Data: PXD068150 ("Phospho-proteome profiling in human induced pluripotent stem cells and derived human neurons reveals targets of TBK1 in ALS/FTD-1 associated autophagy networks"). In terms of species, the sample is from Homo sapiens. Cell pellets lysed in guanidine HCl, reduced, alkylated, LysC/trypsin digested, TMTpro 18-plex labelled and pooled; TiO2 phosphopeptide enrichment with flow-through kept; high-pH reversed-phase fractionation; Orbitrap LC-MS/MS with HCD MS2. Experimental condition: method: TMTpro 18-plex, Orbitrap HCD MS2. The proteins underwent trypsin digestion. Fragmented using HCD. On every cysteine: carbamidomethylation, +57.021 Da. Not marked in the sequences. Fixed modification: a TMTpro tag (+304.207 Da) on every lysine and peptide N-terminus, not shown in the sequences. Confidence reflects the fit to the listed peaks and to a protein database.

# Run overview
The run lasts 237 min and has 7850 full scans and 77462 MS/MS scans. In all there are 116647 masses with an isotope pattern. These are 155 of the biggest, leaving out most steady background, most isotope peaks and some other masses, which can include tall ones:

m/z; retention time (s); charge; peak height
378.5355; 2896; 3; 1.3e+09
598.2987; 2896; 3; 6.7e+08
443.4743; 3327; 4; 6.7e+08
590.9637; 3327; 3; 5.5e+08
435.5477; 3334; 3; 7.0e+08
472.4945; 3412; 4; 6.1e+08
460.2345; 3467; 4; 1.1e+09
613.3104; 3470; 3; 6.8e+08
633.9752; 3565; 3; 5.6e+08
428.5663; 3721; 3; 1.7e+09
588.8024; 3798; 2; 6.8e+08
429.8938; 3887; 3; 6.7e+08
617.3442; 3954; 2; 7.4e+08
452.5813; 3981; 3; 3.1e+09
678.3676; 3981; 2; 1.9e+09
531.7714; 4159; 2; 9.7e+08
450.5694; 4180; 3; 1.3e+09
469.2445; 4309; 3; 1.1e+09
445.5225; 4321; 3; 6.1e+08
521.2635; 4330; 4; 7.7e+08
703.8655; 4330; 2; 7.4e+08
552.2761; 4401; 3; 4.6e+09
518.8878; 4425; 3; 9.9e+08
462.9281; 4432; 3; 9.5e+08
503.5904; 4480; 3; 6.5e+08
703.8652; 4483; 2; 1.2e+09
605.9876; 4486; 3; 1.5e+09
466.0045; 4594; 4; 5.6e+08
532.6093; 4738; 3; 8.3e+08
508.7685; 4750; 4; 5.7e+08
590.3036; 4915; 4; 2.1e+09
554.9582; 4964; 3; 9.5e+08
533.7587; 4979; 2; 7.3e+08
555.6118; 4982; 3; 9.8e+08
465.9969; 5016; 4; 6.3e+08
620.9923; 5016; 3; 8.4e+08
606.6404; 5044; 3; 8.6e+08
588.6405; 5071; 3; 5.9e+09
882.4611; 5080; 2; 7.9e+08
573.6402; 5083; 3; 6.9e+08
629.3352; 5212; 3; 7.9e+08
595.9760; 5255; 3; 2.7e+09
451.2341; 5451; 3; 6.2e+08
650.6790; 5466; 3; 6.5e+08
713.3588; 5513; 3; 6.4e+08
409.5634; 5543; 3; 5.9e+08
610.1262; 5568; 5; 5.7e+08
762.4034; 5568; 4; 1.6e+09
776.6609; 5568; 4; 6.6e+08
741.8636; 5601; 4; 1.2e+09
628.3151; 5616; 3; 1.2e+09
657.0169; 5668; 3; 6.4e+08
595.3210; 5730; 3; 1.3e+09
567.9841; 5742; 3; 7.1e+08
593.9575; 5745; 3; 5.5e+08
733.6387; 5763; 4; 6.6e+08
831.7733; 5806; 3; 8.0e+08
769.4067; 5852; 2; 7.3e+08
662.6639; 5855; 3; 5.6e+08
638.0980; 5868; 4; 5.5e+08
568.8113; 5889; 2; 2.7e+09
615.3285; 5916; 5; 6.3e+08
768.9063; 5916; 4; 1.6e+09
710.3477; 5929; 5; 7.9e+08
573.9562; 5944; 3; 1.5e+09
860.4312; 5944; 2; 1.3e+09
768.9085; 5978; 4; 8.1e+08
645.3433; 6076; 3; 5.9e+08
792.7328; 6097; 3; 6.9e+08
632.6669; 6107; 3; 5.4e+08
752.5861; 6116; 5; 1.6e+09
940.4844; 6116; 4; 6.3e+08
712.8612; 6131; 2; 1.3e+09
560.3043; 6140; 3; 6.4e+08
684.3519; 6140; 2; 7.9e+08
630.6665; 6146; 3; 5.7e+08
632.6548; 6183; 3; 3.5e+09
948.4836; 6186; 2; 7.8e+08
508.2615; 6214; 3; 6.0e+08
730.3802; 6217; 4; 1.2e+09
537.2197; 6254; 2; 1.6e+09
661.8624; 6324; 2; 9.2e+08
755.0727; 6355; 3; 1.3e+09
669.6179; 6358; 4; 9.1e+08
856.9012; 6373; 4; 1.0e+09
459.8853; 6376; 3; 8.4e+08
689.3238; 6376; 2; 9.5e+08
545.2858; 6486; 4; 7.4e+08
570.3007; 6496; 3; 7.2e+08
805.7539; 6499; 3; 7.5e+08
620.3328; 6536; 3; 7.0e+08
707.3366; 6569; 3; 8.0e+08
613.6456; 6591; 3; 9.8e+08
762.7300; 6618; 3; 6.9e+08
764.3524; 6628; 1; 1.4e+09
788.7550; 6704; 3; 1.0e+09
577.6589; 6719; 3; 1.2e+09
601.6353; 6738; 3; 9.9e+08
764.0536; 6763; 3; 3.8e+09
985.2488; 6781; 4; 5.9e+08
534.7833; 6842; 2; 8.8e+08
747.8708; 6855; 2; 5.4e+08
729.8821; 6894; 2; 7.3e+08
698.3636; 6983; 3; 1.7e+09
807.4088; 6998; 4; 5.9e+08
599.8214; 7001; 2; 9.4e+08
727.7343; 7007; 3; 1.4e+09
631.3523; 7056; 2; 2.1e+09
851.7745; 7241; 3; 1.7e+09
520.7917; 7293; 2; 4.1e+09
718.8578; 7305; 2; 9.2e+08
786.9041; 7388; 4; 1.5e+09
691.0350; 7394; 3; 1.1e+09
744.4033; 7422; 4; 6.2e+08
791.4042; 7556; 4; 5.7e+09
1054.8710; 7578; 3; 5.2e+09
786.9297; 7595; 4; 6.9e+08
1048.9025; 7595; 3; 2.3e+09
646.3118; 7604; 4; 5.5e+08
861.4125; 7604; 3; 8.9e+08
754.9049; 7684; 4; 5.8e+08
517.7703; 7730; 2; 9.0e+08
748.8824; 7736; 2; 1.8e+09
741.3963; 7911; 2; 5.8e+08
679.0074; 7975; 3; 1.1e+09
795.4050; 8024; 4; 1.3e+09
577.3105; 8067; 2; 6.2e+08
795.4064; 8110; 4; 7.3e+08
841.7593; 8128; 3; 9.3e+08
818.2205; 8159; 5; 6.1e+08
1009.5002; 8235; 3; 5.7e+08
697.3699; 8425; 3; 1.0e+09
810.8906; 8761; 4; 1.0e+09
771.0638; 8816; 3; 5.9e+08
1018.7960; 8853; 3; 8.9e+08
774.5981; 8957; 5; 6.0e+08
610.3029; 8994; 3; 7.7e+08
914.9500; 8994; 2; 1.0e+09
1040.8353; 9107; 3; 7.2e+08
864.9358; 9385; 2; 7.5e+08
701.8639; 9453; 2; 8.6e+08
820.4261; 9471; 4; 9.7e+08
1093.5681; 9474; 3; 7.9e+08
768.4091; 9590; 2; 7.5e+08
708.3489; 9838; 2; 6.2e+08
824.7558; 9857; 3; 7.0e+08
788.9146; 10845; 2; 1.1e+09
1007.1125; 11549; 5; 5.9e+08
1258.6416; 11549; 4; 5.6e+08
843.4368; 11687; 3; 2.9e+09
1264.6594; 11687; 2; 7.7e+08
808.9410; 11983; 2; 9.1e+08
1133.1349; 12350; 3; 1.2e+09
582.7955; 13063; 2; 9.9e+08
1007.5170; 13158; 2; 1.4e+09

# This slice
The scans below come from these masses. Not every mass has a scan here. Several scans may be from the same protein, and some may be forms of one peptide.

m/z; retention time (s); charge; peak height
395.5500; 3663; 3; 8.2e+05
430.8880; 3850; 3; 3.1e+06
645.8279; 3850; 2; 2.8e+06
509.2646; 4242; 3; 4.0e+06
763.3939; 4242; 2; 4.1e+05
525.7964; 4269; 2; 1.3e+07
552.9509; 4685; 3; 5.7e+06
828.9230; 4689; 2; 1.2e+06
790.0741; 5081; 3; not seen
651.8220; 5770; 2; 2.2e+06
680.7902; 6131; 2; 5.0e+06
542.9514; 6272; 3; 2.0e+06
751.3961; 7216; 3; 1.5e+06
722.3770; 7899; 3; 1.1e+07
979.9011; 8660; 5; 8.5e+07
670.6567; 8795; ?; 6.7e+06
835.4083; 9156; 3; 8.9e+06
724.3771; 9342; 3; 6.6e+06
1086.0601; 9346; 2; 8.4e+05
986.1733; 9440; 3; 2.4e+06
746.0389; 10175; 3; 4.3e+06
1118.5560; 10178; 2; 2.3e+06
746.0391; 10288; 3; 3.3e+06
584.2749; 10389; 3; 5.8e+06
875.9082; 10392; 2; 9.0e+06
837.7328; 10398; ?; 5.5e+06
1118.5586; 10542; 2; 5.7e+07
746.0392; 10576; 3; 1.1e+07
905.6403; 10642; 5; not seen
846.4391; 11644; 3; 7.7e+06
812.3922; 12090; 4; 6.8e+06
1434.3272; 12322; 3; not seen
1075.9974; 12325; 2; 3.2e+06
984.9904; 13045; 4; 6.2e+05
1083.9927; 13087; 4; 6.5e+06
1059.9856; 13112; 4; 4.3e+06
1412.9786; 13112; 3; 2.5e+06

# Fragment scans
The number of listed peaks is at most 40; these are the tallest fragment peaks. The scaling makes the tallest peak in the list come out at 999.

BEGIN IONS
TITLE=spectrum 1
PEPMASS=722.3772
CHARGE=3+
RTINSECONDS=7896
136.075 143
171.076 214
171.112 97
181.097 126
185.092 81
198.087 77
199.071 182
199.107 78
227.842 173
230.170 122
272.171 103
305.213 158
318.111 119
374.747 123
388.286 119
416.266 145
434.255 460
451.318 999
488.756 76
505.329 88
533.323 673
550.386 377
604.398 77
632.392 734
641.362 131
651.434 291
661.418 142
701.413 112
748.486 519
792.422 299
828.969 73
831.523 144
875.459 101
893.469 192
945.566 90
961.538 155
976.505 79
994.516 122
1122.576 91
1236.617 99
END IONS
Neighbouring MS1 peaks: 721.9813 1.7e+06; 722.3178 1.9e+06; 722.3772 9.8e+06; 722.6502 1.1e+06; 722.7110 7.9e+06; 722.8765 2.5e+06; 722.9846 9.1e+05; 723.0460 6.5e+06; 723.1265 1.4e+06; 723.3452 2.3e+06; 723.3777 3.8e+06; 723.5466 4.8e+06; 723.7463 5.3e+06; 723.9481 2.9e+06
Best candidate: EVVCTTQNT[Phospho]PTVK (99%)
Fragment matches: y1 = 451.318, y2 = 550.386, y3 = 651.434, y4 = 748.486, y4^2+ = 374.747, b1 = 434.255, b2 = 533.323, b3 = 632.392, b4 = 792.422, b5 = 893.469, b6 = 994.516, b7 = 1122.576, b8 = 1236.617, y5-H3PO4 = 831.523, y5-H3PO4^2+ = 416.266, y6-H3PO4 = 945.566, b5-H2O = 875.459, b6-H2O = 976.505, a2 = 505.329, a3 = 604.398, int PT-CO = 171.112, int PT-H2O = 181.097, int PT = 199.107, cleaved tag = 305.213

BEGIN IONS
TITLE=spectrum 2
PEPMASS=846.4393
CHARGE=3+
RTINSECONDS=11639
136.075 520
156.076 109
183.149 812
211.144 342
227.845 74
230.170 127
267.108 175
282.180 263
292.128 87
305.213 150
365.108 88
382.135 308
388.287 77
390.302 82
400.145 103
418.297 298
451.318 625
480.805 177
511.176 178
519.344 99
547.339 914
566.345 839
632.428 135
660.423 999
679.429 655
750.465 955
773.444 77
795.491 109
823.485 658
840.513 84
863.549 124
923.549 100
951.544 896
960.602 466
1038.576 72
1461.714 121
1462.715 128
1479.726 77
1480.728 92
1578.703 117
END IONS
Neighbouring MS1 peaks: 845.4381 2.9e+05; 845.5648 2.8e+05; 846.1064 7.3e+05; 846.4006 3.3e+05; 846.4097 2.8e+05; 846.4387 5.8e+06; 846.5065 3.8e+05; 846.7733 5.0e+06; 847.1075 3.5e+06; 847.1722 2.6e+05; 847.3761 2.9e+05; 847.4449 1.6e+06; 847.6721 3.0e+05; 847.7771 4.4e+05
Best candidate: LEIYQSS[Phospho]QDEPIALDK (95%)
Fragment matches: y1 = 451.318, y2 = 566.345, y3 = 679.429, y4 = 750.465, y5 = 863.549, y6 = 960.602, y6^2+ = 480.805, b1 = 418.297, b2 = 547.339, b3 = 660.423, b4 = 823.485, b5 = 951.544, b6 = 1038.576, b10-H3PO4 = 1479.726, a1 = 390.302, a2 = 519.344, a3 = 632.428, a4 = 795.491, a5 = 923.549, int PI-CO = 183.149, int PI = 211.144, int PIA = 282.180, int YQ = 292.128, immonium Y = 136.075, cleaved tag = 305.213, b10-H3PO4 M+1 = 1480.728

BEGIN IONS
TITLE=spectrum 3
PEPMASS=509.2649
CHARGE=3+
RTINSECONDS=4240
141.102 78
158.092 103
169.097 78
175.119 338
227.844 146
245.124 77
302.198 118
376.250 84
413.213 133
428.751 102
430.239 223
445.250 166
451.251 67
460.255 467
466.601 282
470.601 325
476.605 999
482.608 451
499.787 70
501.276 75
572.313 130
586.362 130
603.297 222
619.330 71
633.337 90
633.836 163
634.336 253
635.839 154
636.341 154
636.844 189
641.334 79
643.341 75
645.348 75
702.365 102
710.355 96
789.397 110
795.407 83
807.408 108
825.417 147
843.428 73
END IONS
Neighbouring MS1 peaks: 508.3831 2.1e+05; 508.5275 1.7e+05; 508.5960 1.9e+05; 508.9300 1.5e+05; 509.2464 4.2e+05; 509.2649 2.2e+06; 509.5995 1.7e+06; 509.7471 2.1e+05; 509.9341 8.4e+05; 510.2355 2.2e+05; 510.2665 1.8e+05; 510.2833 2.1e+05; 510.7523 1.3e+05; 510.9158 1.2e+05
Best candidate: AARPSS[Phospho]AAPASR (90%); or AARPS[Phospho]SAAPASR (10%)
Fragment matches (best match): y1 = 175.119, y4 = 430.239, y5 = 501.276, y6 = 572.313, b1 = 376.250, b3^2+ = 302.198, y1-NH3 = 158.092, y2-NH3 = 245.124, y4-NH3 = 413.213, y7-H3PO4 = 641.334, y9-H3PO4 = 825.417, b3-NH3 = 586.362, b6-H3PO4^2+ = 428.751, b8-H3PO4^2+ = 499.787, precursor-H3PO4^3+ = 476.605, int AP-CO = 141.102, int AP = 169.097

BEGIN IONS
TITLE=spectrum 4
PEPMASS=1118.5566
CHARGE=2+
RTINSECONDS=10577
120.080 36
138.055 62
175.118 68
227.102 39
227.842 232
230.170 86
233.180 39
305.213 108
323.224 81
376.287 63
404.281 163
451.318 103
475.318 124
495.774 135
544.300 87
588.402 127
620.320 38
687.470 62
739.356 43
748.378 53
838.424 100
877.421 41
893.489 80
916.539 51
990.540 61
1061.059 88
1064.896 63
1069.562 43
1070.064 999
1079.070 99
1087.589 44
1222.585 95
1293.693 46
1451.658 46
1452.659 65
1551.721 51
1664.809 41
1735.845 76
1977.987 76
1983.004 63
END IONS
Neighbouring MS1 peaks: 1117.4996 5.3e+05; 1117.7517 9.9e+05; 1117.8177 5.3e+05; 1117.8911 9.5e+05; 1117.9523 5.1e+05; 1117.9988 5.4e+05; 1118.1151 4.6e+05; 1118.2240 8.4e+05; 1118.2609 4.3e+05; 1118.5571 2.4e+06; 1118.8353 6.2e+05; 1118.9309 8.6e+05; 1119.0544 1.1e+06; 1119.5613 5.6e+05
Best candidate: VALVNDS[Phospho]LSDVTSTTSSR (55%); or VALVNDSLS[Phospho]DVTSTTSSR (35%)
Fragment matches (best match): y1 = 175.118, y7 = 739.356, y8 = 838.424, b1 = 404.281, b2 = 475.318, b3 = 588.402, b4 = 687.470, b6 = 916.539, y12-H3PO4 = 1222.585, y14-H3PO4 = 1451.658, a1 = 376.287, precursor-H3PO4^2+ = 1069.562, cleaved tag = 305.213, y14-H3PO4 M+1 = 1452.659

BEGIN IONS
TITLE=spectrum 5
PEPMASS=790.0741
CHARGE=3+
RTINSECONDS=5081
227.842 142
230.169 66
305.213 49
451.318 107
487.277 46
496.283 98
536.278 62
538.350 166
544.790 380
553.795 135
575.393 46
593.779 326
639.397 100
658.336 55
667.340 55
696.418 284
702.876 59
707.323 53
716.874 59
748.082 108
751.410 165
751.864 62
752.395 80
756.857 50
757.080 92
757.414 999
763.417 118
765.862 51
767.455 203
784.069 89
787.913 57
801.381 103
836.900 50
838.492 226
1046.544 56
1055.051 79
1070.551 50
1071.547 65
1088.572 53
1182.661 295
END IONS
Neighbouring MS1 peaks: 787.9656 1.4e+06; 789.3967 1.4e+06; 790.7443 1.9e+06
Best candidate: RRS[Phospho]EASN[Deamidated]GSTVAAGTSK (90%)
Fragment matches: y1 = 451.318, y2 = 538.350, y3 = 639.397, y4 = 696.418, y5 = 767.455, y6 = 838.492, y10 = 1182.661, b7^2+ = 593.779, b11^2+ = 765.862, b12^2+ = 801.381, b13^2+ = 836.900, b6-H3PO4^2+ = 487.277, b7-H3PO4 = 1088.572, b7-H3PO4^2+ = 544.790, b10-H3PO4^2+ = 667.340, b10-H2O^2+ = 707.323, b11-H3PO4^2+ = 716.874, b11-H2O^2+ = 756.857, b12-H3PO4^2+ = 752.395, b13-H3PO4^2+ = 787.913, precursor-H3PO4^3+ = 757.414, precursor-H2O^3+ = 784.069, cleaved tag = 305.213

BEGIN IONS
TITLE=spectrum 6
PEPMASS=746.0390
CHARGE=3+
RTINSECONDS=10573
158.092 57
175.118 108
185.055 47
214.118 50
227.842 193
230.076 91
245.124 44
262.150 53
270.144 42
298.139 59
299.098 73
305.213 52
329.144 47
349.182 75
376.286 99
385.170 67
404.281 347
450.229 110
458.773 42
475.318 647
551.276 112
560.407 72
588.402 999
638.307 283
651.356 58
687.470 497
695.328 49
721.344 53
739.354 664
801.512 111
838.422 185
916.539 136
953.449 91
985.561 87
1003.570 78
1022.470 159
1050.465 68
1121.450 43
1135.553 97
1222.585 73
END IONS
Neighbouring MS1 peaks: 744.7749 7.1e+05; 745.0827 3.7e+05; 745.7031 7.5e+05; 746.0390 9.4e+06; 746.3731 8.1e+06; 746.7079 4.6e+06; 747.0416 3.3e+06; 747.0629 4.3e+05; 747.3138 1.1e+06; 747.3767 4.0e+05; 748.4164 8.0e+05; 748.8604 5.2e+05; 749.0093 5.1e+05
Best candidate: VALVNDSLS[Phospho]DVTSTTSSR (99%)
Fragment matches: y1 = 175.118, y2 = 262.150, y3 = 349.182, y4 = 450.229, y5 = 551.276, y6 = 638.307, y7 = 739.354, y8 = 838.422, y9 = 953.449, b1 = 404.281, b2 = 475.318, b3 = 588.402, b4 = 687.470, b5 = 801.512, b6 = 916.539, b7 = 1003.570, y1-NH3 = 158.092, y2-NH3 = 245.124, y7-H2O = 721.344, y10-H3PO4 = 1022.470, y11-H3PO4 = 1135.553, y12-H3PO4 = 1222.585, b7-H2O = 985.561, a1 = 376.286, a3 = 560.407, int VN = 214.118, int ND = 230.076, int VND = 329.144, cleaved tag = 305.213

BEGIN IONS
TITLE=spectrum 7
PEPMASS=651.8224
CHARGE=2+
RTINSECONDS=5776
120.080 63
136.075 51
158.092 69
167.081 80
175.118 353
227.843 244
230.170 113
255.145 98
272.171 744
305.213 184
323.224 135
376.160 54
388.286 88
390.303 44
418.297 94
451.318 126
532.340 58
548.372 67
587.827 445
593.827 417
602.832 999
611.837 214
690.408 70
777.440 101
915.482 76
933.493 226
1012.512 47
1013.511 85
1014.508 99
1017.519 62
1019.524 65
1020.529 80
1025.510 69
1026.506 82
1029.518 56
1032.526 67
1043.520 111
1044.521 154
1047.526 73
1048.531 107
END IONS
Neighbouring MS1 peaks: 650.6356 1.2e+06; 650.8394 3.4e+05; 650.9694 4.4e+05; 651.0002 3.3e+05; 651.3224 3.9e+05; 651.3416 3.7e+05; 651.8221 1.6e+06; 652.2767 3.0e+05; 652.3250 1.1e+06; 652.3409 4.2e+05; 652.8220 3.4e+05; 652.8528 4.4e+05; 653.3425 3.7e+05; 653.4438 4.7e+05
Best candidate: LNTGSSS[Phospho]PR (95%)
Fragment matches: y1 = 175.118, y2 = 272.171, b1 = 418.297, b2 = 532.340, b4 = 690.408, b5 = 777.440, y1-NH3 = 158.092, y2-NH3 = 255.145, b7-H3PO4 = 933.493, a1 = 390.303, precursor-H3PO4^2+ = 602.832, cleaved tag = 305.213

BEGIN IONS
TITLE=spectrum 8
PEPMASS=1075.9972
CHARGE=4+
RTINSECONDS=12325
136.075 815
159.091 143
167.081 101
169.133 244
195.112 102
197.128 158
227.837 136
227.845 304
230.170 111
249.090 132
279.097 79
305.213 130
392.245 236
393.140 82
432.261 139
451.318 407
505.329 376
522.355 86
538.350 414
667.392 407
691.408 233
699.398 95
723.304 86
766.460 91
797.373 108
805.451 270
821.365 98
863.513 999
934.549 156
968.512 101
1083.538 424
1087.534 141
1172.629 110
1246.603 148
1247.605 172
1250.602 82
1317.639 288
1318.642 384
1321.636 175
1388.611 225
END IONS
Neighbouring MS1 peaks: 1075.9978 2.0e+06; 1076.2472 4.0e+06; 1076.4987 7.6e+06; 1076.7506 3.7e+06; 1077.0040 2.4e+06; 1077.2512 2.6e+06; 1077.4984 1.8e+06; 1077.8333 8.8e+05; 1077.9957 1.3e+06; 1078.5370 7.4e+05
Best candidate: SLWNYDYAPPPPPEQCLS[Phospho]DDEITM[Oxidation]M[Oxidation]APVESK (55%); or SLWNYDYAPPPPPEQCLSDDEIT[Phospho]M[Oxidation]M[Oxidation]APVESK (30%)
Fragment matches (best match): y1 = 451.318, y2 = 538.350, y3 = 667.392, y4 = 766.460, y5 = 863.513, y5^2+ = 432.261, y6 = 934.549, b1 = 392.245, b2 = 505.329, b3 = 691.408, b4 = 805.451, b5 = 968.512, b6 = 1083.538, b7 = 1246.603, b8 = 1317.639, int PV-CO = 169.133, int PP = 195.112, int PV = 197.128, int TM[Oxidation] = 249.090, int YD = 279.097, int NYD = 393.140, immonium Y = 136.075, immonium W = 159.091, cleaved tag = 305.213, b7 M+1 = 1247.605, b8 M+1 = 1318.642

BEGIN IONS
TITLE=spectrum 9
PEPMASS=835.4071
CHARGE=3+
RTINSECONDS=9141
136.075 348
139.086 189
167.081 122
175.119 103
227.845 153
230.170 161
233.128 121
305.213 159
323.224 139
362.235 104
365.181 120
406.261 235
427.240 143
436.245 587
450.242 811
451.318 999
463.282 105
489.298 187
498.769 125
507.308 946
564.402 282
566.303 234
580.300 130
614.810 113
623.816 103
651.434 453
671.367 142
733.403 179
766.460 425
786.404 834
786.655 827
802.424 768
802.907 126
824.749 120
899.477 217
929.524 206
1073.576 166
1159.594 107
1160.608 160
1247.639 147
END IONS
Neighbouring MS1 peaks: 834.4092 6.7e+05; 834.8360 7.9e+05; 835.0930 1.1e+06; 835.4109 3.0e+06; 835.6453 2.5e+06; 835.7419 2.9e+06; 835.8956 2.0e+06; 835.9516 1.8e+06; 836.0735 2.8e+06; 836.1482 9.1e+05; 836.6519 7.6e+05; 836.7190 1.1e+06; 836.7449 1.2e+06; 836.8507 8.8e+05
Best candidate: TTPES[Phospho]PPYSSGSYDSIK (99%)
Fragment matches: y1 = 451.318, y2 = 564.402, y3 = 651.434, y4 = 766.460, y5 = 929.524, y7 = 1073.576, y8 = 1160.608, y9 = 1247.639, y12^2+ = 802.907, b1 = 406.261, b2 = 507.308, b4 = 733.403, b2-H2O = 489.298, b5-H3PO4 = 802.424, b6-H3PO4 = 899.477, b8-H3PO4 = 1159.594, immonium Y = 136.075, cleaved tag = 305.213

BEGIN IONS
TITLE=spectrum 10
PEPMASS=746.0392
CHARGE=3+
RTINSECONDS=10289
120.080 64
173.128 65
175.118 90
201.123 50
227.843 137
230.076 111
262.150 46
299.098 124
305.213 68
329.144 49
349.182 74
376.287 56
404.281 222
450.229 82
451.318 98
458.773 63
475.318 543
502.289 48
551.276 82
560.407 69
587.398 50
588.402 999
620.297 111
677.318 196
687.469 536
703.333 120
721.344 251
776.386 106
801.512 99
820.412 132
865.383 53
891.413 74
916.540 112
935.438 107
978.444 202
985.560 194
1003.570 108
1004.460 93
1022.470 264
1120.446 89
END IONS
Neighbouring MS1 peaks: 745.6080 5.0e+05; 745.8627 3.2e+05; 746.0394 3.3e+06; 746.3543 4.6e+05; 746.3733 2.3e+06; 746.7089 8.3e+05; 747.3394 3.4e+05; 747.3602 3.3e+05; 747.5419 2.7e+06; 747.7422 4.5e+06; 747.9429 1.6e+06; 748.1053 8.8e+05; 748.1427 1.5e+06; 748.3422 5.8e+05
Same precursor as scan 6, but 5 min earlier. A modification may sit on another residue here, which would move the fragments between the two sites. The peaks in common include scan 6's b5, b6, b7, y1, y2, y3, y4 and y5.
Best candidate: VALVNDSLSDVTS[Phospho]TTSSR (85%); or VALVNDSLSDVT[Phospho]STTSSR (10%)
Fragment matches (best match): y1 = 175.118, y2 = 262.150, y3 = 349.182, y4 = 450.229, y5 = 551.276, y10 = 1120.446, b1 = 404.281, b2 = 475.318, b3 = 588.402, b4 = 687.469, b5 = 801.512, b6 = 916.540, b7 = 1003.570, y6-H3PO4 = 620.297, y7-H3PO4 = 721.344, y8-H3PO4 = 820.412, y9-H3PO4 = 935.438, y10-H3PO4 = 1022.470, b7-H2O = 985.560, a1 = 376.287, a3 = 560.407, int SL-CO = 173.128, int SL = 201.123, int ND = 230.076, int VND = 329.144, cleaved tag = 305.213

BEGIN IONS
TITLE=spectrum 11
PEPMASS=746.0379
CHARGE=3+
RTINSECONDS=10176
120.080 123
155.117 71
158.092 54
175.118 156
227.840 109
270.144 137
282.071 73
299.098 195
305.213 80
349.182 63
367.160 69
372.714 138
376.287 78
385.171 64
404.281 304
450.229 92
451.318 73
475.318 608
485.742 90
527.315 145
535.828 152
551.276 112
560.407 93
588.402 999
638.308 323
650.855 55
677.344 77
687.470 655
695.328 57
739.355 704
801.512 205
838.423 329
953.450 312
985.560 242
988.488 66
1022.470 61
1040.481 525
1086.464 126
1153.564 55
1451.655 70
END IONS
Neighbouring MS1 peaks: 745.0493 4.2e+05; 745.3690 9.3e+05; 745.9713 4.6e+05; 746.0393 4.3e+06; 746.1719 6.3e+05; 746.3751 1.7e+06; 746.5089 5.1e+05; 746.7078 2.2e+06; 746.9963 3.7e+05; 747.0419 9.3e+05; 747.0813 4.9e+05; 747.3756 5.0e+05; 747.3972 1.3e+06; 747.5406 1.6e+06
The same precursor as scan 6, but 7 min earlier. A modification may sit on another residue here, which would move the fragments between the two sites. Recurring here: scan 6's y1, y3, y4, y5, y6, y7, y8 and y9.
Best candidate: VALVNDS[Phospho]LSDVTSTTSSR (99%)
Fragment matches: y1 = 175.118, y3 = 349.182, y4 = 450.229, y5 = 551.276, y6 = 638.308, y7 = 739.355, y8 = 838.423, y9 = 953.450, y10 = 1040.481, y11 = 1153.564, b1 = 404.281, b2 = 475.318, b3 = 588.402, b4 = 687.470, b5 = 801.512, y1-NH3 = 158.092, y10-H2O = 1022.470, y14-H3PO4 = 1451.655, b7-H3PO4 = 985.560, a1 = 376.287, a3 = 560.407, cleaved tag = 305.213

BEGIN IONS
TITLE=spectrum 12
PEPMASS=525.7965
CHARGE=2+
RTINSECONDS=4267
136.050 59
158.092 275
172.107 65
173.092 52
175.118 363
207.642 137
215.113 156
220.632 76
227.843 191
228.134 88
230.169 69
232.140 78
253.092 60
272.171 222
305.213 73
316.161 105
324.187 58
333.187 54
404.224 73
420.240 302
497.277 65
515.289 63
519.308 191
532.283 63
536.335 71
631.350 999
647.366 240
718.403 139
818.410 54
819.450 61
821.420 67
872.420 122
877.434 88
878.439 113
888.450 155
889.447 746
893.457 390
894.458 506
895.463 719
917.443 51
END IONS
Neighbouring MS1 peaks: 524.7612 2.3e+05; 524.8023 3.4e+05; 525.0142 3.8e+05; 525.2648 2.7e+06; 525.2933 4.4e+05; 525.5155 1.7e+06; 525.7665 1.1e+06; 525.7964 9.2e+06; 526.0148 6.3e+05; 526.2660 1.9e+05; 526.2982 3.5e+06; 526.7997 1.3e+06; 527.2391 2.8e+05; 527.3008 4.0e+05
Best candidate: DVQATGR (99%)
Fragment matches: y1 = 175.118, y2 = 232.140, y3 = 333.187, y4 = 404.224, y5 = 532.283, y6 = 631.350, b1 = 420.240, b2 = 519.308, b3 = 647.366, b4 = 718.403, b5 = 819.450, y1-NH3 = 158.092, y2-NH3 = 215.113, y3-NH3 = 316.161, int AT = 173.092, int VQ = 228.134, cleaved tag = 305.213

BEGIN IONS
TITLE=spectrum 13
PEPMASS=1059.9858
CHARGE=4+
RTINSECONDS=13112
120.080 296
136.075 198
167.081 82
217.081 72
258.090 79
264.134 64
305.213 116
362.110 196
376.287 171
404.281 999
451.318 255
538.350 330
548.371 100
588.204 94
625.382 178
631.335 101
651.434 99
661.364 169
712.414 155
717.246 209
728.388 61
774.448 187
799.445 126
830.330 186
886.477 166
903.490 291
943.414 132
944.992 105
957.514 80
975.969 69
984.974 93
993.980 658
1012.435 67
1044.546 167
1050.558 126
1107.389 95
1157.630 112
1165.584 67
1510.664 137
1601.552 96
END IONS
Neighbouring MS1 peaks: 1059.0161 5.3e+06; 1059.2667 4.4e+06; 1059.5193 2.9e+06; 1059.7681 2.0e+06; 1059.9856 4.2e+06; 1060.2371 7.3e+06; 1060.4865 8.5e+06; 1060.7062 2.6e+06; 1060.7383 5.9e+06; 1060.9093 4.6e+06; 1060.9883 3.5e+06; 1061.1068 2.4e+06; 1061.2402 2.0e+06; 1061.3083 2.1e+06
Best candidate: VPCIEFDDDDYDTDFVPPS[Phospho]PEEIISASSSSSK (99%)
Fragment matches: y1 = 451.318, y2 = 538.350, y3 = 625.382, y4 = 712.414, y5 = 799.445, y6 = 886.477, y7 = 957.514, y8 = 1044.546, y9 = 1157.630, y16^2+ = 993.980, b1 = 404.281, b3 = 661.364, b4 = 774.448, b5 = 903.490, b6 = 1050.558, b7 = 1165.584, b10 = 1510.664, y16-H3PO4^2+ = 944.992, y16-H2O^2+ = 984.974, a1 = 376.287, int DT = 217.081, int PC = 258.090, int PPS[Phospho] = 362.110, int PPS[Phospho]PE = 588.204, int PPS[Phospho]PEE = 717.246, immonium F = 120.080, immonium Y = 136.075, cleaved tag = 305.213

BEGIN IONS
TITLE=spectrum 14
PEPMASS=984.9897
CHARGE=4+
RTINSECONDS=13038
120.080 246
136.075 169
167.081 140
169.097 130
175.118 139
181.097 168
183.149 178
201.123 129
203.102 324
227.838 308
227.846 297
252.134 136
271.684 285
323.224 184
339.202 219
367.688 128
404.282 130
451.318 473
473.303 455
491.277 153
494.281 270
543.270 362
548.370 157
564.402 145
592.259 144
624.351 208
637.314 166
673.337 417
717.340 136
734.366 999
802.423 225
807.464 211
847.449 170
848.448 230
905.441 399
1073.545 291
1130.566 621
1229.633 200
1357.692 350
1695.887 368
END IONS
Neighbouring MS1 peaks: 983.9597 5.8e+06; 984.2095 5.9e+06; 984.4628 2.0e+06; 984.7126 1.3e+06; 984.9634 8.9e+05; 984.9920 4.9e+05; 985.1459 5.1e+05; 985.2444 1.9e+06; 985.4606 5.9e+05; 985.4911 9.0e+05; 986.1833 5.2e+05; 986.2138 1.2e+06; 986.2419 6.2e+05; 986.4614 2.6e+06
Best candidate: VS[Phospho]PPAS[Phospho]PTLEVELGSAELPLQGAVGPELPPGGGHGR (90%)
Fragment matches: y1 = 175.118, y7 = 637.314, y8 = 734.366, y8^2+ = 367.688, y9 = 847.449, y11 = 1073.545, y12 = 1130.566, y13 = 1229.633, y15 = 1357.692, y18 = 1695.887, y18^2+ = 848.448, b1 = 404.282, y8-NH3 = 717.340, b2-H3PO4 = 473.303, b6-H3PO4 = 905.441, int PA = 169.097, int PPG = 252.134, int PLQ = 339.202

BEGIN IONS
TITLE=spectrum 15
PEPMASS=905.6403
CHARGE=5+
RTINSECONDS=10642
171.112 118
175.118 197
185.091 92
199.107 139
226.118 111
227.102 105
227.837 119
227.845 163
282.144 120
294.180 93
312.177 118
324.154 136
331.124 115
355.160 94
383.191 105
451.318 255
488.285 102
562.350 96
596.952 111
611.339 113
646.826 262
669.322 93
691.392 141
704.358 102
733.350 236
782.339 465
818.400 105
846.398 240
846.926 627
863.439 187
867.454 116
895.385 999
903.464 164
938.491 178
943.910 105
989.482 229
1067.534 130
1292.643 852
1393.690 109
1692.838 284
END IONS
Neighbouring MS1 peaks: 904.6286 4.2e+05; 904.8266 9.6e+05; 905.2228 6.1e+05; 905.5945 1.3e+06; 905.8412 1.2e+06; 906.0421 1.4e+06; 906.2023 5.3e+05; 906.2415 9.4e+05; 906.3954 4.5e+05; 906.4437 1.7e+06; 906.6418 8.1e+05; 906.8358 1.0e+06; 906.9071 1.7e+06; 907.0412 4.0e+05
Best candidate: unknown

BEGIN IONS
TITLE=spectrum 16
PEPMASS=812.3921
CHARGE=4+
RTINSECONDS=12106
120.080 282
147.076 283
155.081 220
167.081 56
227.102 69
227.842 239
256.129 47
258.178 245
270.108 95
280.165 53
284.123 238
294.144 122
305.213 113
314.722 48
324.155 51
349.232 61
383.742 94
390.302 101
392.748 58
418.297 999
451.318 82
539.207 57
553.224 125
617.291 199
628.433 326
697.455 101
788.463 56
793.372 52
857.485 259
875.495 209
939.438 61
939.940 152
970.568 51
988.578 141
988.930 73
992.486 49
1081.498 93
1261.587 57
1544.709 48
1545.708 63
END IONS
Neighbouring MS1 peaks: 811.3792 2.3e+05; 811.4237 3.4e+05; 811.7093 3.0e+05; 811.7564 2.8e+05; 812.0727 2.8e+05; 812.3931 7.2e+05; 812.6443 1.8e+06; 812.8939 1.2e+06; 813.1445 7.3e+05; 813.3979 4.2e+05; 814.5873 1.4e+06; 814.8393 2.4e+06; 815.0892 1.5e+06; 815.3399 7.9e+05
Best candidate: LPLCSLPGEPGN[Deamidated]GPDQQLQRS[Phospho]PPEFQ (80%); or other (20%)
Fragment matches: y1 = 147.076, y2 = 294.144, y5 = 617.291, b1 = 418.297, b3 = 628.433, b4 = 788.463, b5 = 875.495, b6 = 988.578, y17-H3PO4^2+ = 939.438, b5-H2O = 857.485, b6-H2O = 970.568, a1 = 390.302, int PG = 155.081, int EP = 227.102, int PGN[Deamidated] = 270.108, int PGE = 284.123, int PPE = 324.155, int PGN[Deamidated]GPD = 539.207, int PGEPGN[Deamidated] = 553.224, immonium F = 120.080, cleaved tag = 305.213

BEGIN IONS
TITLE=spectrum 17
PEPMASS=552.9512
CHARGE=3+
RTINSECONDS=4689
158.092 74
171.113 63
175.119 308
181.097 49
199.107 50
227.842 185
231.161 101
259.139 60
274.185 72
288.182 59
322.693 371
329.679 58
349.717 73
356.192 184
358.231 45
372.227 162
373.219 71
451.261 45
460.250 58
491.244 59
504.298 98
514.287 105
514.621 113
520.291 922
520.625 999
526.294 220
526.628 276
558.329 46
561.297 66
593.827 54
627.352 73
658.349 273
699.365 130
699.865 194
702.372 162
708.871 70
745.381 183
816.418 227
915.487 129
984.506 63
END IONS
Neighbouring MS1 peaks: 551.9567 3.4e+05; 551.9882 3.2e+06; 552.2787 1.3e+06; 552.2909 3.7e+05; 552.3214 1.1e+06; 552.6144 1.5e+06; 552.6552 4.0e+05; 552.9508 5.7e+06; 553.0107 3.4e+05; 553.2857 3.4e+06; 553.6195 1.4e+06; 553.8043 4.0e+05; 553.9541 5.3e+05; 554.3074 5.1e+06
Best candidate: RNS[Phospho]VASPTSPTR (99%)
Fragment matches: y1 = 175.119, y3 = 373.219, y4 = 460.250, y5 = 561.297, y6 = 658.349, y6^2+ = 329.679, y7 = 745.381, y8 = 816.418, y9 = 915.487, b1^2+ = 231.161, b2^2+ = 288.182, y1-NH3 = 158.092, y2-NH3 = 259.139, y3-NH3 = 356.192, y10-H3PO4 = 984.506, b2-NH3 = 558.329, b3-H3PO4^2+ = 322.693, b4-H3PO4^2+ = 372.227, b6-H3PO4^2+ = 451.261, b6-H2O^2+ = 491.244, b9-H3PO4^2+ = 593.827, precursor-H3PO4^3+ = 520.291, int VA = 171.113, int PT-H2O = 181.097, int PT = 199.107, precursor-H3PO4^3+ M+1 = 520.625

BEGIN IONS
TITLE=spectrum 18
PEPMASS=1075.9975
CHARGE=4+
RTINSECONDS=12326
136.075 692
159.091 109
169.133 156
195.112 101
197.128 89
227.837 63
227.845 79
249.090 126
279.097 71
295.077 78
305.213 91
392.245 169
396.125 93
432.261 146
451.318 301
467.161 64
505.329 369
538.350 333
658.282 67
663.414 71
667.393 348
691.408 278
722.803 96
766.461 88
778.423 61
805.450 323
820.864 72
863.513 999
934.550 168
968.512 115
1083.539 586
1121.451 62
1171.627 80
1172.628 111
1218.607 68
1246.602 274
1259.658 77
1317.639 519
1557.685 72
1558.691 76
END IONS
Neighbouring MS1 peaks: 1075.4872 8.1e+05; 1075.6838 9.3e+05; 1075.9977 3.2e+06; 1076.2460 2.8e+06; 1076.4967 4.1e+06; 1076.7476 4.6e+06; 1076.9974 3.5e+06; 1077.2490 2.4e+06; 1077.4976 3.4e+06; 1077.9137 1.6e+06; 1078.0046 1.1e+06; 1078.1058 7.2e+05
Best candidate: SLWNYDYAPPPPPEQCLS[Phospho]DDEITM[Oxidation]M[Oxidation]APVESK (60%); or SLWNYDYAPPPPPEQCLSDDEIT[Phospho]M[Oxidation]M[Oxidation]APVESK (30%)
Fragment matches (best match): y1 = 451.318, y2 = 538.350, y3 = 667.393, y4 = 766.461, y5 = 863.513, y5^2+ = 432.261, y6 = 934.550, b1 = 392.245, b2 = 505.329, b3 = 691.408, b4 = 805.450, b5 = 968.512, b6 = 1083.539, b7 = 1246.602, b8 = 1317.639, a3 = 663.414, a7 = 1218.607, int PV-CO = 169.133, int PP = 195.112, int PV = 197.128, int TM[Oxidation] = 249.090, int YD = 279.097, int M[Oxidation]M[Oxidation] = 295.077, int TM[Oxidation]M[Oxidation] = 396.125, int TM[Oxidation]M[Oxidation]A = 467.161, immonium Y = 136.075, immonium W = 159.091, cleaved tag = 305.213

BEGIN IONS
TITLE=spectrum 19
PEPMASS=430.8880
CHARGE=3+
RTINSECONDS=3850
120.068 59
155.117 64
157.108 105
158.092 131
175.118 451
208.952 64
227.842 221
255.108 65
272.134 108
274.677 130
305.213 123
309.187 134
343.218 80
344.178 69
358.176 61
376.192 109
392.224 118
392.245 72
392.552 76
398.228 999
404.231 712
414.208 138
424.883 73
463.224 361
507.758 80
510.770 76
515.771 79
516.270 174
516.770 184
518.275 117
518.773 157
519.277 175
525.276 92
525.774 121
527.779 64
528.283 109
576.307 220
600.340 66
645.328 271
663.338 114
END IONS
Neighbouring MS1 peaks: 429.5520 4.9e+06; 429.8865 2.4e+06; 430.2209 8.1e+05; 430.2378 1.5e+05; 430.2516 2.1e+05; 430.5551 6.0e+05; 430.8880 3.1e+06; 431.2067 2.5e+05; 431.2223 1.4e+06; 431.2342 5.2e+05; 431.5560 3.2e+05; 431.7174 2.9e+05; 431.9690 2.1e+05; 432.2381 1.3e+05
Best candidate: SRS[Phospho]LSSNR (98%)
Fragment matches: y1 = 175.118, y3 = 376.192, y4 = 463.224, y5 = 576.307, b1 = 392.245, b2^2+ = 274.677, b3^2+ = 358.176, y1-H2O = 157.108, y1-NH3 = 158.092, y2-NH3 = 272.134, y6-H3PO4 = 645.328, b3-H3PO4^2+ = 309.187, precursor-H3PO4^3+ = 398.228, precursor-H2O^3+ = 424.883, cleaved tag = 305.213

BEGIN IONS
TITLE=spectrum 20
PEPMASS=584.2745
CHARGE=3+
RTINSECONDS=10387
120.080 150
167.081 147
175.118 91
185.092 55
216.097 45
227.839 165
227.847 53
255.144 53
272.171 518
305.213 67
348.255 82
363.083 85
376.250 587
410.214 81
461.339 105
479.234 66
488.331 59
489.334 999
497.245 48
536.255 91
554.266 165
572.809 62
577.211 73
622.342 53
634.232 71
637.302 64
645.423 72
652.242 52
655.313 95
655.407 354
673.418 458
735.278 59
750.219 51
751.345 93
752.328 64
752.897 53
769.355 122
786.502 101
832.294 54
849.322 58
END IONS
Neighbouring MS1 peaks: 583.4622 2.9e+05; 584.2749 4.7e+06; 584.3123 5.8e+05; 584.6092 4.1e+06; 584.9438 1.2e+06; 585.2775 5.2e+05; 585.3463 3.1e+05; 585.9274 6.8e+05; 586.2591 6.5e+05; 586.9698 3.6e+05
Best candidate: ALPSLNTGSS[Phospho]S[Phospho]PR (55%); or ALPSLNTGS[Phospho]SS[Phospho]PR (35%)
Fragment matches (best match): y1 = 175.118, y2 = 272.171, y6 = 750.219, b1 = 376.250, b2 = 489.334, b4 = 673.418, b5 = 786.502, y2-NH3 = 255.144, y6-H3PO4 = 652.242, b4-H2O = 655.407, a1 = 348.255, a2 = 461.339, a4 = 645.423, int PS-H2O = 167.081, int PS = 185.092, int NT = 216.097, cleaved tag = 305.213

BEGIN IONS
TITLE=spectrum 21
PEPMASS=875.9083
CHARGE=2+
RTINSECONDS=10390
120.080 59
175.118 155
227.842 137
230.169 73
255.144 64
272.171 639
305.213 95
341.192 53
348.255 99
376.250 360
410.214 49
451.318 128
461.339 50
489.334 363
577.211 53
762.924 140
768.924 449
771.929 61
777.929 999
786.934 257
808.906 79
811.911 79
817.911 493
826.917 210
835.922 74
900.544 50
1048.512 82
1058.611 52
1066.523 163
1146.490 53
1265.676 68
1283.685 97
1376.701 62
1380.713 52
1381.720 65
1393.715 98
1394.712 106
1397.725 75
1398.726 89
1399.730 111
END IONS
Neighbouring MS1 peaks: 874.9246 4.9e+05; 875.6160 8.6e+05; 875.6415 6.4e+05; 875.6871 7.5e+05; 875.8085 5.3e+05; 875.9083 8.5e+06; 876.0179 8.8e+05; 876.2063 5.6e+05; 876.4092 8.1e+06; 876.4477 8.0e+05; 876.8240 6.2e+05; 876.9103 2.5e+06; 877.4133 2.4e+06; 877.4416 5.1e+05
Best candidate: ALPSLNTGSS[Phospho]S[Phospho]PR (60%); or ALPSLNTGS[Phospho]SS[Phospho]PR (30%); or ALPSLNT[Phospho]GSSS[Phospho]PR (5%)
Fragment matches (best match): y1 = 175.118, y2 = 272.171, b1 = 376.250, b2 = 489.334, b6 = 900.544, b8 = 1058.611, y2-NH3 = 255.144, y3-H3PO4 = 341.192, a1 = 348.255, a2 = 461.339, precursor-H3PO4^2+ = 826.917, cleaved tag = 305.213

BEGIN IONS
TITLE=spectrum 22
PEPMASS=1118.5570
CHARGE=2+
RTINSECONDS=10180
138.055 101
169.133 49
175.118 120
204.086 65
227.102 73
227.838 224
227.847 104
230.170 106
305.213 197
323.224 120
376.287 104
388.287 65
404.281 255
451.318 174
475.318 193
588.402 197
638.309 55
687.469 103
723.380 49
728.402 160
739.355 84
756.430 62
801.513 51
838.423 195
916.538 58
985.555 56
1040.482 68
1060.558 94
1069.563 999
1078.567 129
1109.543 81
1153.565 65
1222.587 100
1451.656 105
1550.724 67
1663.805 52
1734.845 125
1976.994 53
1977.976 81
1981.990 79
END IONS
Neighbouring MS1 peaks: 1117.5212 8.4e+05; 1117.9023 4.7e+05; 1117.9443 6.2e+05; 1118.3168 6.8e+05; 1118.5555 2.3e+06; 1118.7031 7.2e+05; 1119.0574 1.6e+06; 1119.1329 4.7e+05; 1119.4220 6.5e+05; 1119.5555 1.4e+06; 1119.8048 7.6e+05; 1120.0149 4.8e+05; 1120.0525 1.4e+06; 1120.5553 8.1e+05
The same neutral mass as scan 10, in a different charge state, but 2 min earlier. A modification may sit on another residue here, which would move the fragments between the two sites. Shared peaks include that scan's b1, b2, b3, b4, b5, b6 and y1.
Best candidate: VALVNDS[Phospho]LSDVTSTTSSR (99%)
Fragment matches: y1 = 175.118, y6 = 638.309, y7 = 739.355, y8 = 838.423, y10 = 1040.482, y11 = 1153.565, b1 = 404.281, b2 = 475.318, b3 = 588.402, b4 = 687.469, b5 = 801.513, b6 = 916.538, y12-H3PO4 = 1222.587, y14-H3PO4 = 1451.656, y15-H3PO4 = 1550.724, y16-H3PO4 = 1663.805, y17-H3PO4 = 1734.845, b7-H3PO4 = 985.555, a1 = 376.287, precursor-H3PO4^2+ = 1069.563, precursor-H2O^2+ = 1109.543, cleaved tag = 305.213

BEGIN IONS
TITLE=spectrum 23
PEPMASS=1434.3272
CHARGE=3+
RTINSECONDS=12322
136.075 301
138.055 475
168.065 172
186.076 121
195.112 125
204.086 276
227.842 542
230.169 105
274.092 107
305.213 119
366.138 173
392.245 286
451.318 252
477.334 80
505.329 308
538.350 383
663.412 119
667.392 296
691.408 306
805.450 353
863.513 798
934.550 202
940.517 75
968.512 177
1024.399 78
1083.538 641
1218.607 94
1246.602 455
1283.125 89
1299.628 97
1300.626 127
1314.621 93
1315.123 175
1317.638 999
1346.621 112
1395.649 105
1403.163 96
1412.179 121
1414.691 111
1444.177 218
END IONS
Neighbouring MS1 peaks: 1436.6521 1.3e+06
Best candidate: SLWNYDYAPPPPPEQCLS[Phospho]DDEITM[Oxidation]M[Oxidation]APVESK (55%); or SLWNYDYAPPPPPEQCLSDDEIT[Phospho]M[Oxidation]M[Oxidation]APVESK (45%)
Fragment matches (best match): y1 = 451.318, y2 = 538.350, y3 = 667.392, y5 = 863.513, y6 = 934.550, b1 = 392.245, b2 = 505.329, b3 = 691.408, b4 = 805.450, b5 = 968.512, b6 = 1083.538, b7 = 1246.602, b8 = 1317.638, b9 = 1414.691, y21-H3PO4^2+ = 1346.621, b8-H2O = 1299.628, a2 = 477.334, a3 = 663.412, a5 = 940.517, a7 = 1218.607, int PP = 195.112, immonium Y = 136.075, cleaved tag = 305.213, b8-H2O M+1 = 1300.626

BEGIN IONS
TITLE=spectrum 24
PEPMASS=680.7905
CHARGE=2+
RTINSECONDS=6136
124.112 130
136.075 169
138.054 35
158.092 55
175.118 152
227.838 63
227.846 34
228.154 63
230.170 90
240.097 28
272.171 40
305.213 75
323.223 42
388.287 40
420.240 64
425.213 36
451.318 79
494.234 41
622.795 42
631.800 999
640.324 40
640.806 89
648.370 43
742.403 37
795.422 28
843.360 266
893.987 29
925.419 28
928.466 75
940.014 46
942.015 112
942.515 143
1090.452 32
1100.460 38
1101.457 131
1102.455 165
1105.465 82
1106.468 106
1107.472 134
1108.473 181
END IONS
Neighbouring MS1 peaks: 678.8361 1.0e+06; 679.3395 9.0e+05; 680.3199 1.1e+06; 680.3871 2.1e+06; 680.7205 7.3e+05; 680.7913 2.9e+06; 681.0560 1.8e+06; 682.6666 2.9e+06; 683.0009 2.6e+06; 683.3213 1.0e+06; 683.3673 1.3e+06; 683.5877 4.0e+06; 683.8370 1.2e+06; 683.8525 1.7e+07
Best candidate: DGYES[Phospho]SYR (95%)
Fragment matches: y1 = 175.118, y3 = 425.213, b1 = 420.240, b3 = 640.324, y1-NH3 = 158.092, y4-H3PO4 = 494.234, y7-H3PO4 = 843.360, b6-H3PO4 = 925.419, precursor-H3PO4^2+ = 631.800, immonium Y = 136.075, cleaved tag = 305.213

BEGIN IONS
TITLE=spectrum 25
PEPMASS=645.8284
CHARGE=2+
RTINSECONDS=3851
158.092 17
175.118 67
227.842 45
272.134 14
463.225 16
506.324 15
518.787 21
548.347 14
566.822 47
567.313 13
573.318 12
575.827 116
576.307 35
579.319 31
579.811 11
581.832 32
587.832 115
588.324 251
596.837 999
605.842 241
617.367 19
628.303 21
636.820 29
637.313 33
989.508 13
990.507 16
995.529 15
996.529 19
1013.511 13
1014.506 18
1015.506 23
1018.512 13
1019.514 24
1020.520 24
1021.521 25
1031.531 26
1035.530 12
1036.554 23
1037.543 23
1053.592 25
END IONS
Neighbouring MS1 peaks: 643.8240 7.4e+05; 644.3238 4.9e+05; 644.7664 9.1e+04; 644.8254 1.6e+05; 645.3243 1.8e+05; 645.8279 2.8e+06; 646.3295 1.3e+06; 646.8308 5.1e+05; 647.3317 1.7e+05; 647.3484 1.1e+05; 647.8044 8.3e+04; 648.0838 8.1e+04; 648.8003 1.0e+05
Same neutral mass as scan 19, at another charge and at about the same time. Shared peaks include that scan's y1, y4 and y5.
Best candidate: SRS[Phospho]LSSNR (85%); or S[Phospho]RSLSSNR (15%)
Fragment matches (best match): y1 = 175.118, y4 = 463.225, y5 = 576.307, b2 = 548.347, y1-NH3 = 158.092, y2-NH3 = 272.134, b3-H3PO4 = 617.367, precursor-H3PO4^2+ = 596.837, precursor-H2O^2+ = 636.820, precursor-NH3^2+ = 637.313

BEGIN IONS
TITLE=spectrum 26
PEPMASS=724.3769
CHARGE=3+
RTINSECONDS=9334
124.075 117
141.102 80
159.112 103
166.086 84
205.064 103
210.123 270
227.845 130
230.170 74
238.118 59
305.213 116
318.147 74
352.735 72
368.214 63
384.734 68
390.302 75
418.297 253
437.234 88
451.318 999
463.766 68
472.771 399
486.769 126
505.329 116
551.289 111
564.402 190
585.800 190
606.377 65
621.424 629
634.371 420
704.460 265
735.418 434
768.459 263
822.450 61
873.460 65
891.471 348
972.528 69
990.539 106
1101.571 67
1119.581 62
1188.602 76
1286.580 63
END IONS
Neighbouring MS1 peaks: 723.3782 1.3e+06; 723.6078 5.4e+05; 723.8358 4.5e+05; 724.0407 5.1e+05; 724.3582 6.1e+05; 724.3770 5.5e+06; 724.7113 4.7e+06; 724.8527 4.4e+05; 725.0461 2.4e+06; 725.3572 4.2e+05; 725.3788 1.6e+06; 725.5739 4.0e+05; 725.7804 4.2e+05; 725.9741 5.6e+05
Best candidate: ISETSS[Phospho]VESVM[Oxidation]GIK (95%)
Fragment matches: y1 = 451.318, y2 = 564.402, y3 = 621.424, y4 = 768.459, y4^2+ = 384.734, b1 = 418.297, b2 = 505.329, b3 = 634.371, b4 = 735.418, b5 = 822.450, y4-CH4SO = 704.460, y4-CH4SO^2+ = 352.735, b6-H3PO4 = 891.471, b7-H3PO4 = 990.539, b8-H3PO4 = 1119.581, b9-H2O = 1286.580, a1 = 390.302, a3 = 606.377, int M[Oxidation]G = 205.064, int M[Oxidation]GI = 318.147, cleaved tag = 305.213

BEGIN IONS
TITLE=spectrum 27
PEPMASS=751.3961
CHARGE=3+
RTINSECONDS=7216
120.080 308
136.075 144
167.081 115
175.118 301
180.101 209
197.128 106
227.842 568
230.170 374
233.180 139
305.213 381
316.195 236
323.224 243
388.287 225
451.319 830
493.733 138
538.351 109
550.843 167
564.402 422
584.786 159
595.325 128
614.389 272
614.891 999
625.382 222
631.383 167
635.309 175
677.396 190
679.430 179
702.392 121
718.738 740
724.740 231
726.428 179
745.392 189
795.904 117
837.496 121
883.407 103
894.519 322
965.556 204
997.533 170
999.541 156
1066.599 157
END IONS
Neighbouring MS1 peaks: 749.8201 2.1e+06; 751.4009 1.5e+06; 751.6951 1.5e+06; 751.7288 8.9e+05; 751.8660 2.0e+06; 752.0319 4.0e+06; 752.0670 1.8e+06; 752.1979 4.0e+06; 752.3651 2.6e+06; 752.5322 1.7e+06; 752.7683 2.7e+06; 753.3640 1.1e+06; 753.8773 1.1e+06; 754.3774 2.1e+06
Best candidate: RST[Phospho]QESLTAGGTDLK (55%); or RS[Phospho]TQESLTAGGTDLK (40%)
Fragment matches (best match): y1 = 451.319, y2 = 564.402, y3 = 679.430, y5 = 837.496, y6 = 894.519, y7 = 965.556, y8 = 1066.599, b5^2+ = 493.733, b3-H3PO4 = 631.383, b3-H3PO4^2+ = 316.195, b7-H2O^2+ = 584.786, b8-H3PO4^2+ = 595.325, b8-H2O^2+ = 635.309, b13-H3PO4^2+ = 795.904, precursor-H3PO4^3+ = 718.738, precursor-H2O^3+ = 745.392, cleaved tag = 305.213

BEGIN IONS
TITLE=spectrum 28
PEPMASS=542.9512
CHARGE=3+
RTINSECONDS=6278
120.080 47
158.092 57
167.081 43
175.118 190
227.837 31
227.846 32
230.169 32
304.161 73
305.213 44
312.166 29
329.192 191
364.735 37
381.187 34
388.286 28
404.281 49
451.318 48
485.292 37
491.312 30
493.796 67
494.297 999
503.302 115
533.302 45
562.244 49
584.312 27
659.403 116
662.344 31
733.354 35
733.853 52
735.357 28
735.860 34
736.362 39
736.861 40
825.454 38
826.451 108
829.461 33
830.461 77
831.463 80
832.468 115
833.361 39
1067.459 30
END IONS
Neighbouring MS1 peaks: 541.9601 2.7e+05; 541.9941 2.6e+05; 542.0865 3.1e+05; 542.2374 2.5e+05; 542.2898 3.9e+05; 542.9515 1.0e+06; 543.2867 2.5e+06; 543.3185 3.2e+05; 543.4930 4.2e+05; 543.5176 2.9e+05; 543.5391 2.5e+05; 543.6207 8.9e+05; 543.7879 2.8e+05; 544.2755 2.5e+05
Best candidate: RVSFGVDEEER (98%)
Fragment matches: y1 = 175.118, y2 = 304.161, y4 = 562.244, y7 = 833.361, y9 = 1067.459, b7^2+ = 533.302, b9^2+ = 662.344, y1-NH3 = 158.092, immonium F = 120.080, cleaved tag = 305.213

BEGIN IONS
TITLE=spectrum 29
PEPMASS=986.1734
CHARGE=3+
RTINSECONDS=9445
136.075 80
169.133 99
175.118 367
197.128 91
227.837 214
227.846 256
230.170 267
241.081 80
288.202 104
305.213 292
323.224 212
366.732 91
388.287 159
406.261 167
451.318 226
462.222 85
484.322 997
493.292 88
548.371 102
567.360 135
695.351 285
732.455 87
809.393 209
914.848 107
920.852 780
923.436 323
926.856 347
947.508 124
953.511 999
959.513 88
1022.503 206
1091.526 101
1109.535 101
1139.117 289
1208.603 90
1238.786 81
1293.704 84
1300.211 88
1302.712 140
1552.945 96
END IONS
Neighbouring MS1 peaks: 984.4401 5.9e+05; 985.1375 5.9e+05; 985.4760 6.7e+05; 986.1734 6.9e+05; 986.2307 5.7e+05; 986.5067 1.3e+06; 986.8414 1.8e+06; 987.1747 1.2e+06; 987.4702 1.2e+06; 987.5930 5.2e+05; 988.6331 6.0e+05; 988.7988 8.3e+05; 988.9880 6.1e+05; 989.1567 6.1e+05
Best candidate: TSSDNNVSVTNVS[Phospho]VAKT[Phospho]PVLR (70%); or TSSDNNVSVT[Phospho]NVSVAKT[Phospho]PVLR (30%)
Fragment matches (best match): y1 = 175.118, y2 = 288.202, y4 = 484.322, b1 = 406.261, b2 = 493.292, b4 = 695.351, b5 = 809.393, b6 = 923.436, b7 = 1022.503, b8 = 1109.535, b9 = 1208.603, y5-H3PO4 = 567.360, b8-H2O = 1091.526, precursor-H3PO4^3+ = 953.511, int PV-CO = 169.133, int PV = 197.128, cleaved tag = 305.213

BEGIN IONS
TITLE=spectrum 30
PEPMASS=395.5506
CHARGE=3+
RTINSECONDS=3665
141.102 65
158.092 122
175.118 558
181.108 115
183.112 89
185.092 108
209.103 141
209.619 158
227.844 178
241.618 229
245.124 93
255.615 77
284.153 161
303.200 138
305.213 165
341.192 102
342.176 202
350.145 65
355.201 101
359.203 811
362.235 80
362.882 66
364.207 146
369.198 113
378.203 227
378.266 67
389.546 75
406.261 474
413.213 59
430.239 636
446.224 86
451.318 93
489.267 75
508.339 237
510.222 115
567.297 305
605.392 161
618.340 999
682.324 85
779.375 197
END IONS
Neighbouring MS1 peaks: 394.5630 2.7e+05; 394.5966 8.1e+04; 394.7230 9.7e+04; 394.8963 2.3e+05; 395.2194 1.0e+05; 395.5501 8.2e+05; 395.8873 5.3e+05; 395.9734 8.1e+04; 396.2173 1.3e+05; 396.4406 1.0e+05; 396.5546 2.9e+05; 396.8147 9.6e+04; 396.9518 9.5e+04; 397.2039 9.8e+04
Best candidate: TPDHAPSR (99%)
Fragment matches: y1 = 175.118, y3 = 359.203, y4 = 430.239, y5 = 567.297, y5^2+ = 284.153, y6 = 682.324, y7 = 779.375, b1 = 406.261, b3 = 618.340, b4^2+ = 378.203, y1-NH3 = 158.092, y2-NH3 = 245.124, y3-H2O = 341.192, y3-NH3 = 342.176, y4-NH3 = 413.213, b4-H2O^2+ = 369.198, a1 = 378.266, precursor-H2O^3+ = 389.546, int HA-CO = 181.108, int PS = 185.092, int HA = 209.103, int PDH = 350.145, cleaved tag = 305.213

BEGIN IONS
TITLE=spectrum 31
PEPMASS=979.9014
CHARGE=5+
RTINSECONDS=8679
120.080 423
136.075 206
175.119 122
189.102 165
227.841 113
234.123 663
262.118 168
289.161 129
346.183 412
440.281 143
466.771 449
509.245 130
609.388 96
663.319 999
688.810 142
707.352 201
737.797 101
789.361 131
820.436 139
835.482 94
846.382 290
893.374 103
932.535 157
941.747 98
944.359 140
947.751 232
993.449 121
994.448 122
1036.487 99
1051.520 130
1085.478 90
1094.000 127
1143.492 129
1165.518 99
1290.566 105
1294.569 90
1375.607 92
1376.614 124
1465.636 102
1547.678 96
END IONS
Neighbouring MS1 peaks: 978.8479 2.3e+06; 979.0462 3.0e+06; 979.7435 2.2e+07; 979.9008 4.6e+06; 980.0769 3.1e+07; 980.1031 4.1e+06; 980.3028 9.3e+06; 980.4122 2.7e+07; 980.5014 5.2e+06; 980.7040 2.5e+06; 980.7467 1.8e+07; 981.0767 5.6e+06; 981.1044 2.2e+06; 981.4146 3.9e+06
Best candidate: SEEGLSSGLGSGVGGKPEEESPSTLLRPSHS[Phospho]PEPPEGTK (30%); or SEEGLSSGLGSGVGGKPEEES[Phospho]PSTLLRPSHSPEPPEGTK (15%); or other (55%)
Fragment matches (best match): y3 = 609.388, y5 = 835.482, y6 = 932.535, y6^2+ = 466.771, y9^2+ = 663.319, b4 = 707.352, b5 = 820.436, b8 = 1051.520

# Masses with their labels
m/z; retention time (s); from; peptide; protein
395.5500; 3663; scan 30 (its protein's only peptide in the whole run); TPDHAPSR; POLR3C (rests on one peptide)
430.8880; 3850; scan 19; SRS[Phospho]LSSNR; TOPORS
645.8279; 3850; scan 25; SRS[Phospho]LSSNR (site uncertain); TOPORS
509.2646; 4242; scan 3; AARPSS[Phospho]AAPASR (site uncertain); CCDC120
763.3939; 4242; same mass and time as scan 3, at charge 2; AARPSS[Phospho]AAPASR (site uncertain); CCDC120
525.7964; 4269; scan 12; DVQATGR; ZC3HAV1
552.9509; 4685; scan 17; RNS[Phospho]VASPTSPTR; CCDC120
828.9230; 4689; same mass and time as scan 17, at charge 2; RNS[Phospho]VASPTSPTR; CCDC120
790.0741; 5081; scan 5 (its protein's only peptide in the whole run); RRS[Phospho]EASN[Deamidated]GSTVAAGTSK; FOXI3 (rests on one peptide)
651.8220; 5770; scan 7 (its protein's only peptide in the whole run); LNTGSSS[Phospho]PR; TRAFD1 (rests on one peptide)
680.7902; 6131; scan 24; DGYES[Phospho]SYR; TOPORS
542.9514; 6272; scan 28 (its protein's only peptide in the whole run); RVSFGVDEEER; CHCHD6 (rests on one peptide)
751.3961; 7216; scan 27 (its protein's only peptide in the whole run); RST[Phospho]QESLTAGGTDLK (site uncertain); LRRC41 (rests on one peptide)
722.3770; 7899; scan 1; EVVCTTQNT[Phospho]PTVK; BLM
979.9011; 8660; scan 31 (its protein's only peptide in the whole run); SEEGLSSGLGSGVGGKPEEESPSTLLRPSHS[Phospho]PEPPEGTK (only a guess); FOXI3, if the peptide is right (rests on one peptide)
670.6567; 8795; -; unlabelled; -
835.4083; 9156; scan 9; TTPES[Phospho]PPYSSGSYDSIK; NOL4L
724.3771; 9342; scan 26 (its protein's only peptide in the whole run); ISETSS[Phospho]VESVM[Oxidation]GIK; TGIF1 (rests on one peptide)
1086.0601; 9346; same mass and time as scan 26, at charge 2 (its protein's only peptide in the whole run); ISETSS[Phospho]VESVM[Oxidation]GIK; TGIF1 (rests on one peptide)
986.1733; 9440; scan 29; TSSDNNVSVTNVS[Phospho]VAKT[Phospho]PVLR (site uncertain); BLM
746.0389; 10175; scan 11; VALVNDS[Phospho]LSDVTSTTSSR; ZC3HAV1
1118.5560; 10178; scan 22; VALVNDS[Phospho]LSDVTSTTSSR; ZC3HAV1
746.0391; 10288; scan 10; VALVNDSLSDVTS[Phospho]TTSSR (site uncertain); ZC3HAV1
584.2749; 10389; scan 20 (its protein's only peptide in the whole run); ALPSLNTGSS[Phospho]S[Phospho]PR (site uncertain); TRAFD1 (rests on one peptide)
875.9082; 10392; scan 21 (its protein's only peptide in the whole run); ALPSLNTGSS[Phospho]S[Phospho]PR (site uncertain); TRAFD1 (rests on one peptide)
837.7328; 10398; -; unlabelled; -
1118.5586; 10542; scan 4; VALVNDS[Phospho]LSDVTSTTSSR (site uncertain); ZC3HAV1
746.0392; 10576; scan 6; VALVNDSLS[Phospho]DVTSTTSSR; ZC3HAV1
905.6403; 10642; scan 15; unlabelled; -
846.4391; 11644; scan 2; LEIYQSS[Phospho]QDEPIALDK; NOL4L
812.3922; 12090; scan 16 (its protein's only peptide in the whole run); LPLCSLPGEPGN[Deamidated]GPDQQLQRS[Phospho]PPEFQ (uncertain); ATXN7L3B, if the peptide is right (rests on one peptide)
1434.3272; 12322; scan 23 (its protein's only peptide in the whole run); SLWNYDYAPPPPPEQCLS[Phospho]DDEITM[Oxidation]M[Oxidation]APVESK (site uncertain); TAF1 (rests on one peptide)
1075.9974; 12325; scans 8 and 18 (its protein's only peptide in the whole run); SLWNYDYAPPPPPEQCLS[Phospho]DDEITM[Oxidation]M[Oxidation]APVESK (site uncertain); TAF1 (rests on one peptide)
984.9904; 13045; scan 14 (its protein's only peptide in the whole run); VS[Phospho]PPAS[Phospho]PTLEVELGSAELPLQGAVGPELPPGGGHGR; SH3RF1 (rests on one peptide)
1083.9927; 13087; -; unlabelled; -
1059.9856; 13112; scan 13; VPCIEFDDDDYDTDFVPPS[Phospho]PEEIISASSSSSK; BLM
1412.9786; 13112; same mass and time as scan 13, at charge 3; VPCIEFDDDDYDTDFVPPS[Phospho]PEEIISASSSSSK; BLM

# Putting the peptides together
- Scans 1, 13 and 29: 3 peptides of RecQ-like DNA helicase BLM (BLM, P54132). These scans cover residues 41-61, 117-129 and 286-317 of its 1417 residues.
- Scans 2 and 9: 2 peptides of Nucleolar protein 4-like (NOL4L, Q96MY1). These scans cover residues 126-142 and 289-304 of its 436 residues.
- Scans 3 and 17: 2 peptides of Coiled-coil domain-containing protein 120 (CCDC120, Q96HB5). These scans cover residues 278-289 and 420-431 of its 630 residues.
- Scans 4, 6, 10, 11, 12 and 22: 2 peptides of Zinc finger CCCH-type antiviral protein 1 (ZC3HAV1, Q7Z2W4). These scans cover residues 471-477 and 486-503 of its 902 residues.
- Scans 7, 20 and 21: 2 peptides of TRAF-type zinc finger domain-containing protein 1 (TRAFD1, O14545). These scans cover residues 317-329 of its 582 residues.
- Scans 19, 24 and 25: 2 peptides of E3 ubiquitin-protein ligase Topors (TOPORS, Q9NS56). These scans cover residues 714-721 and 769-776 of its 1045 residues.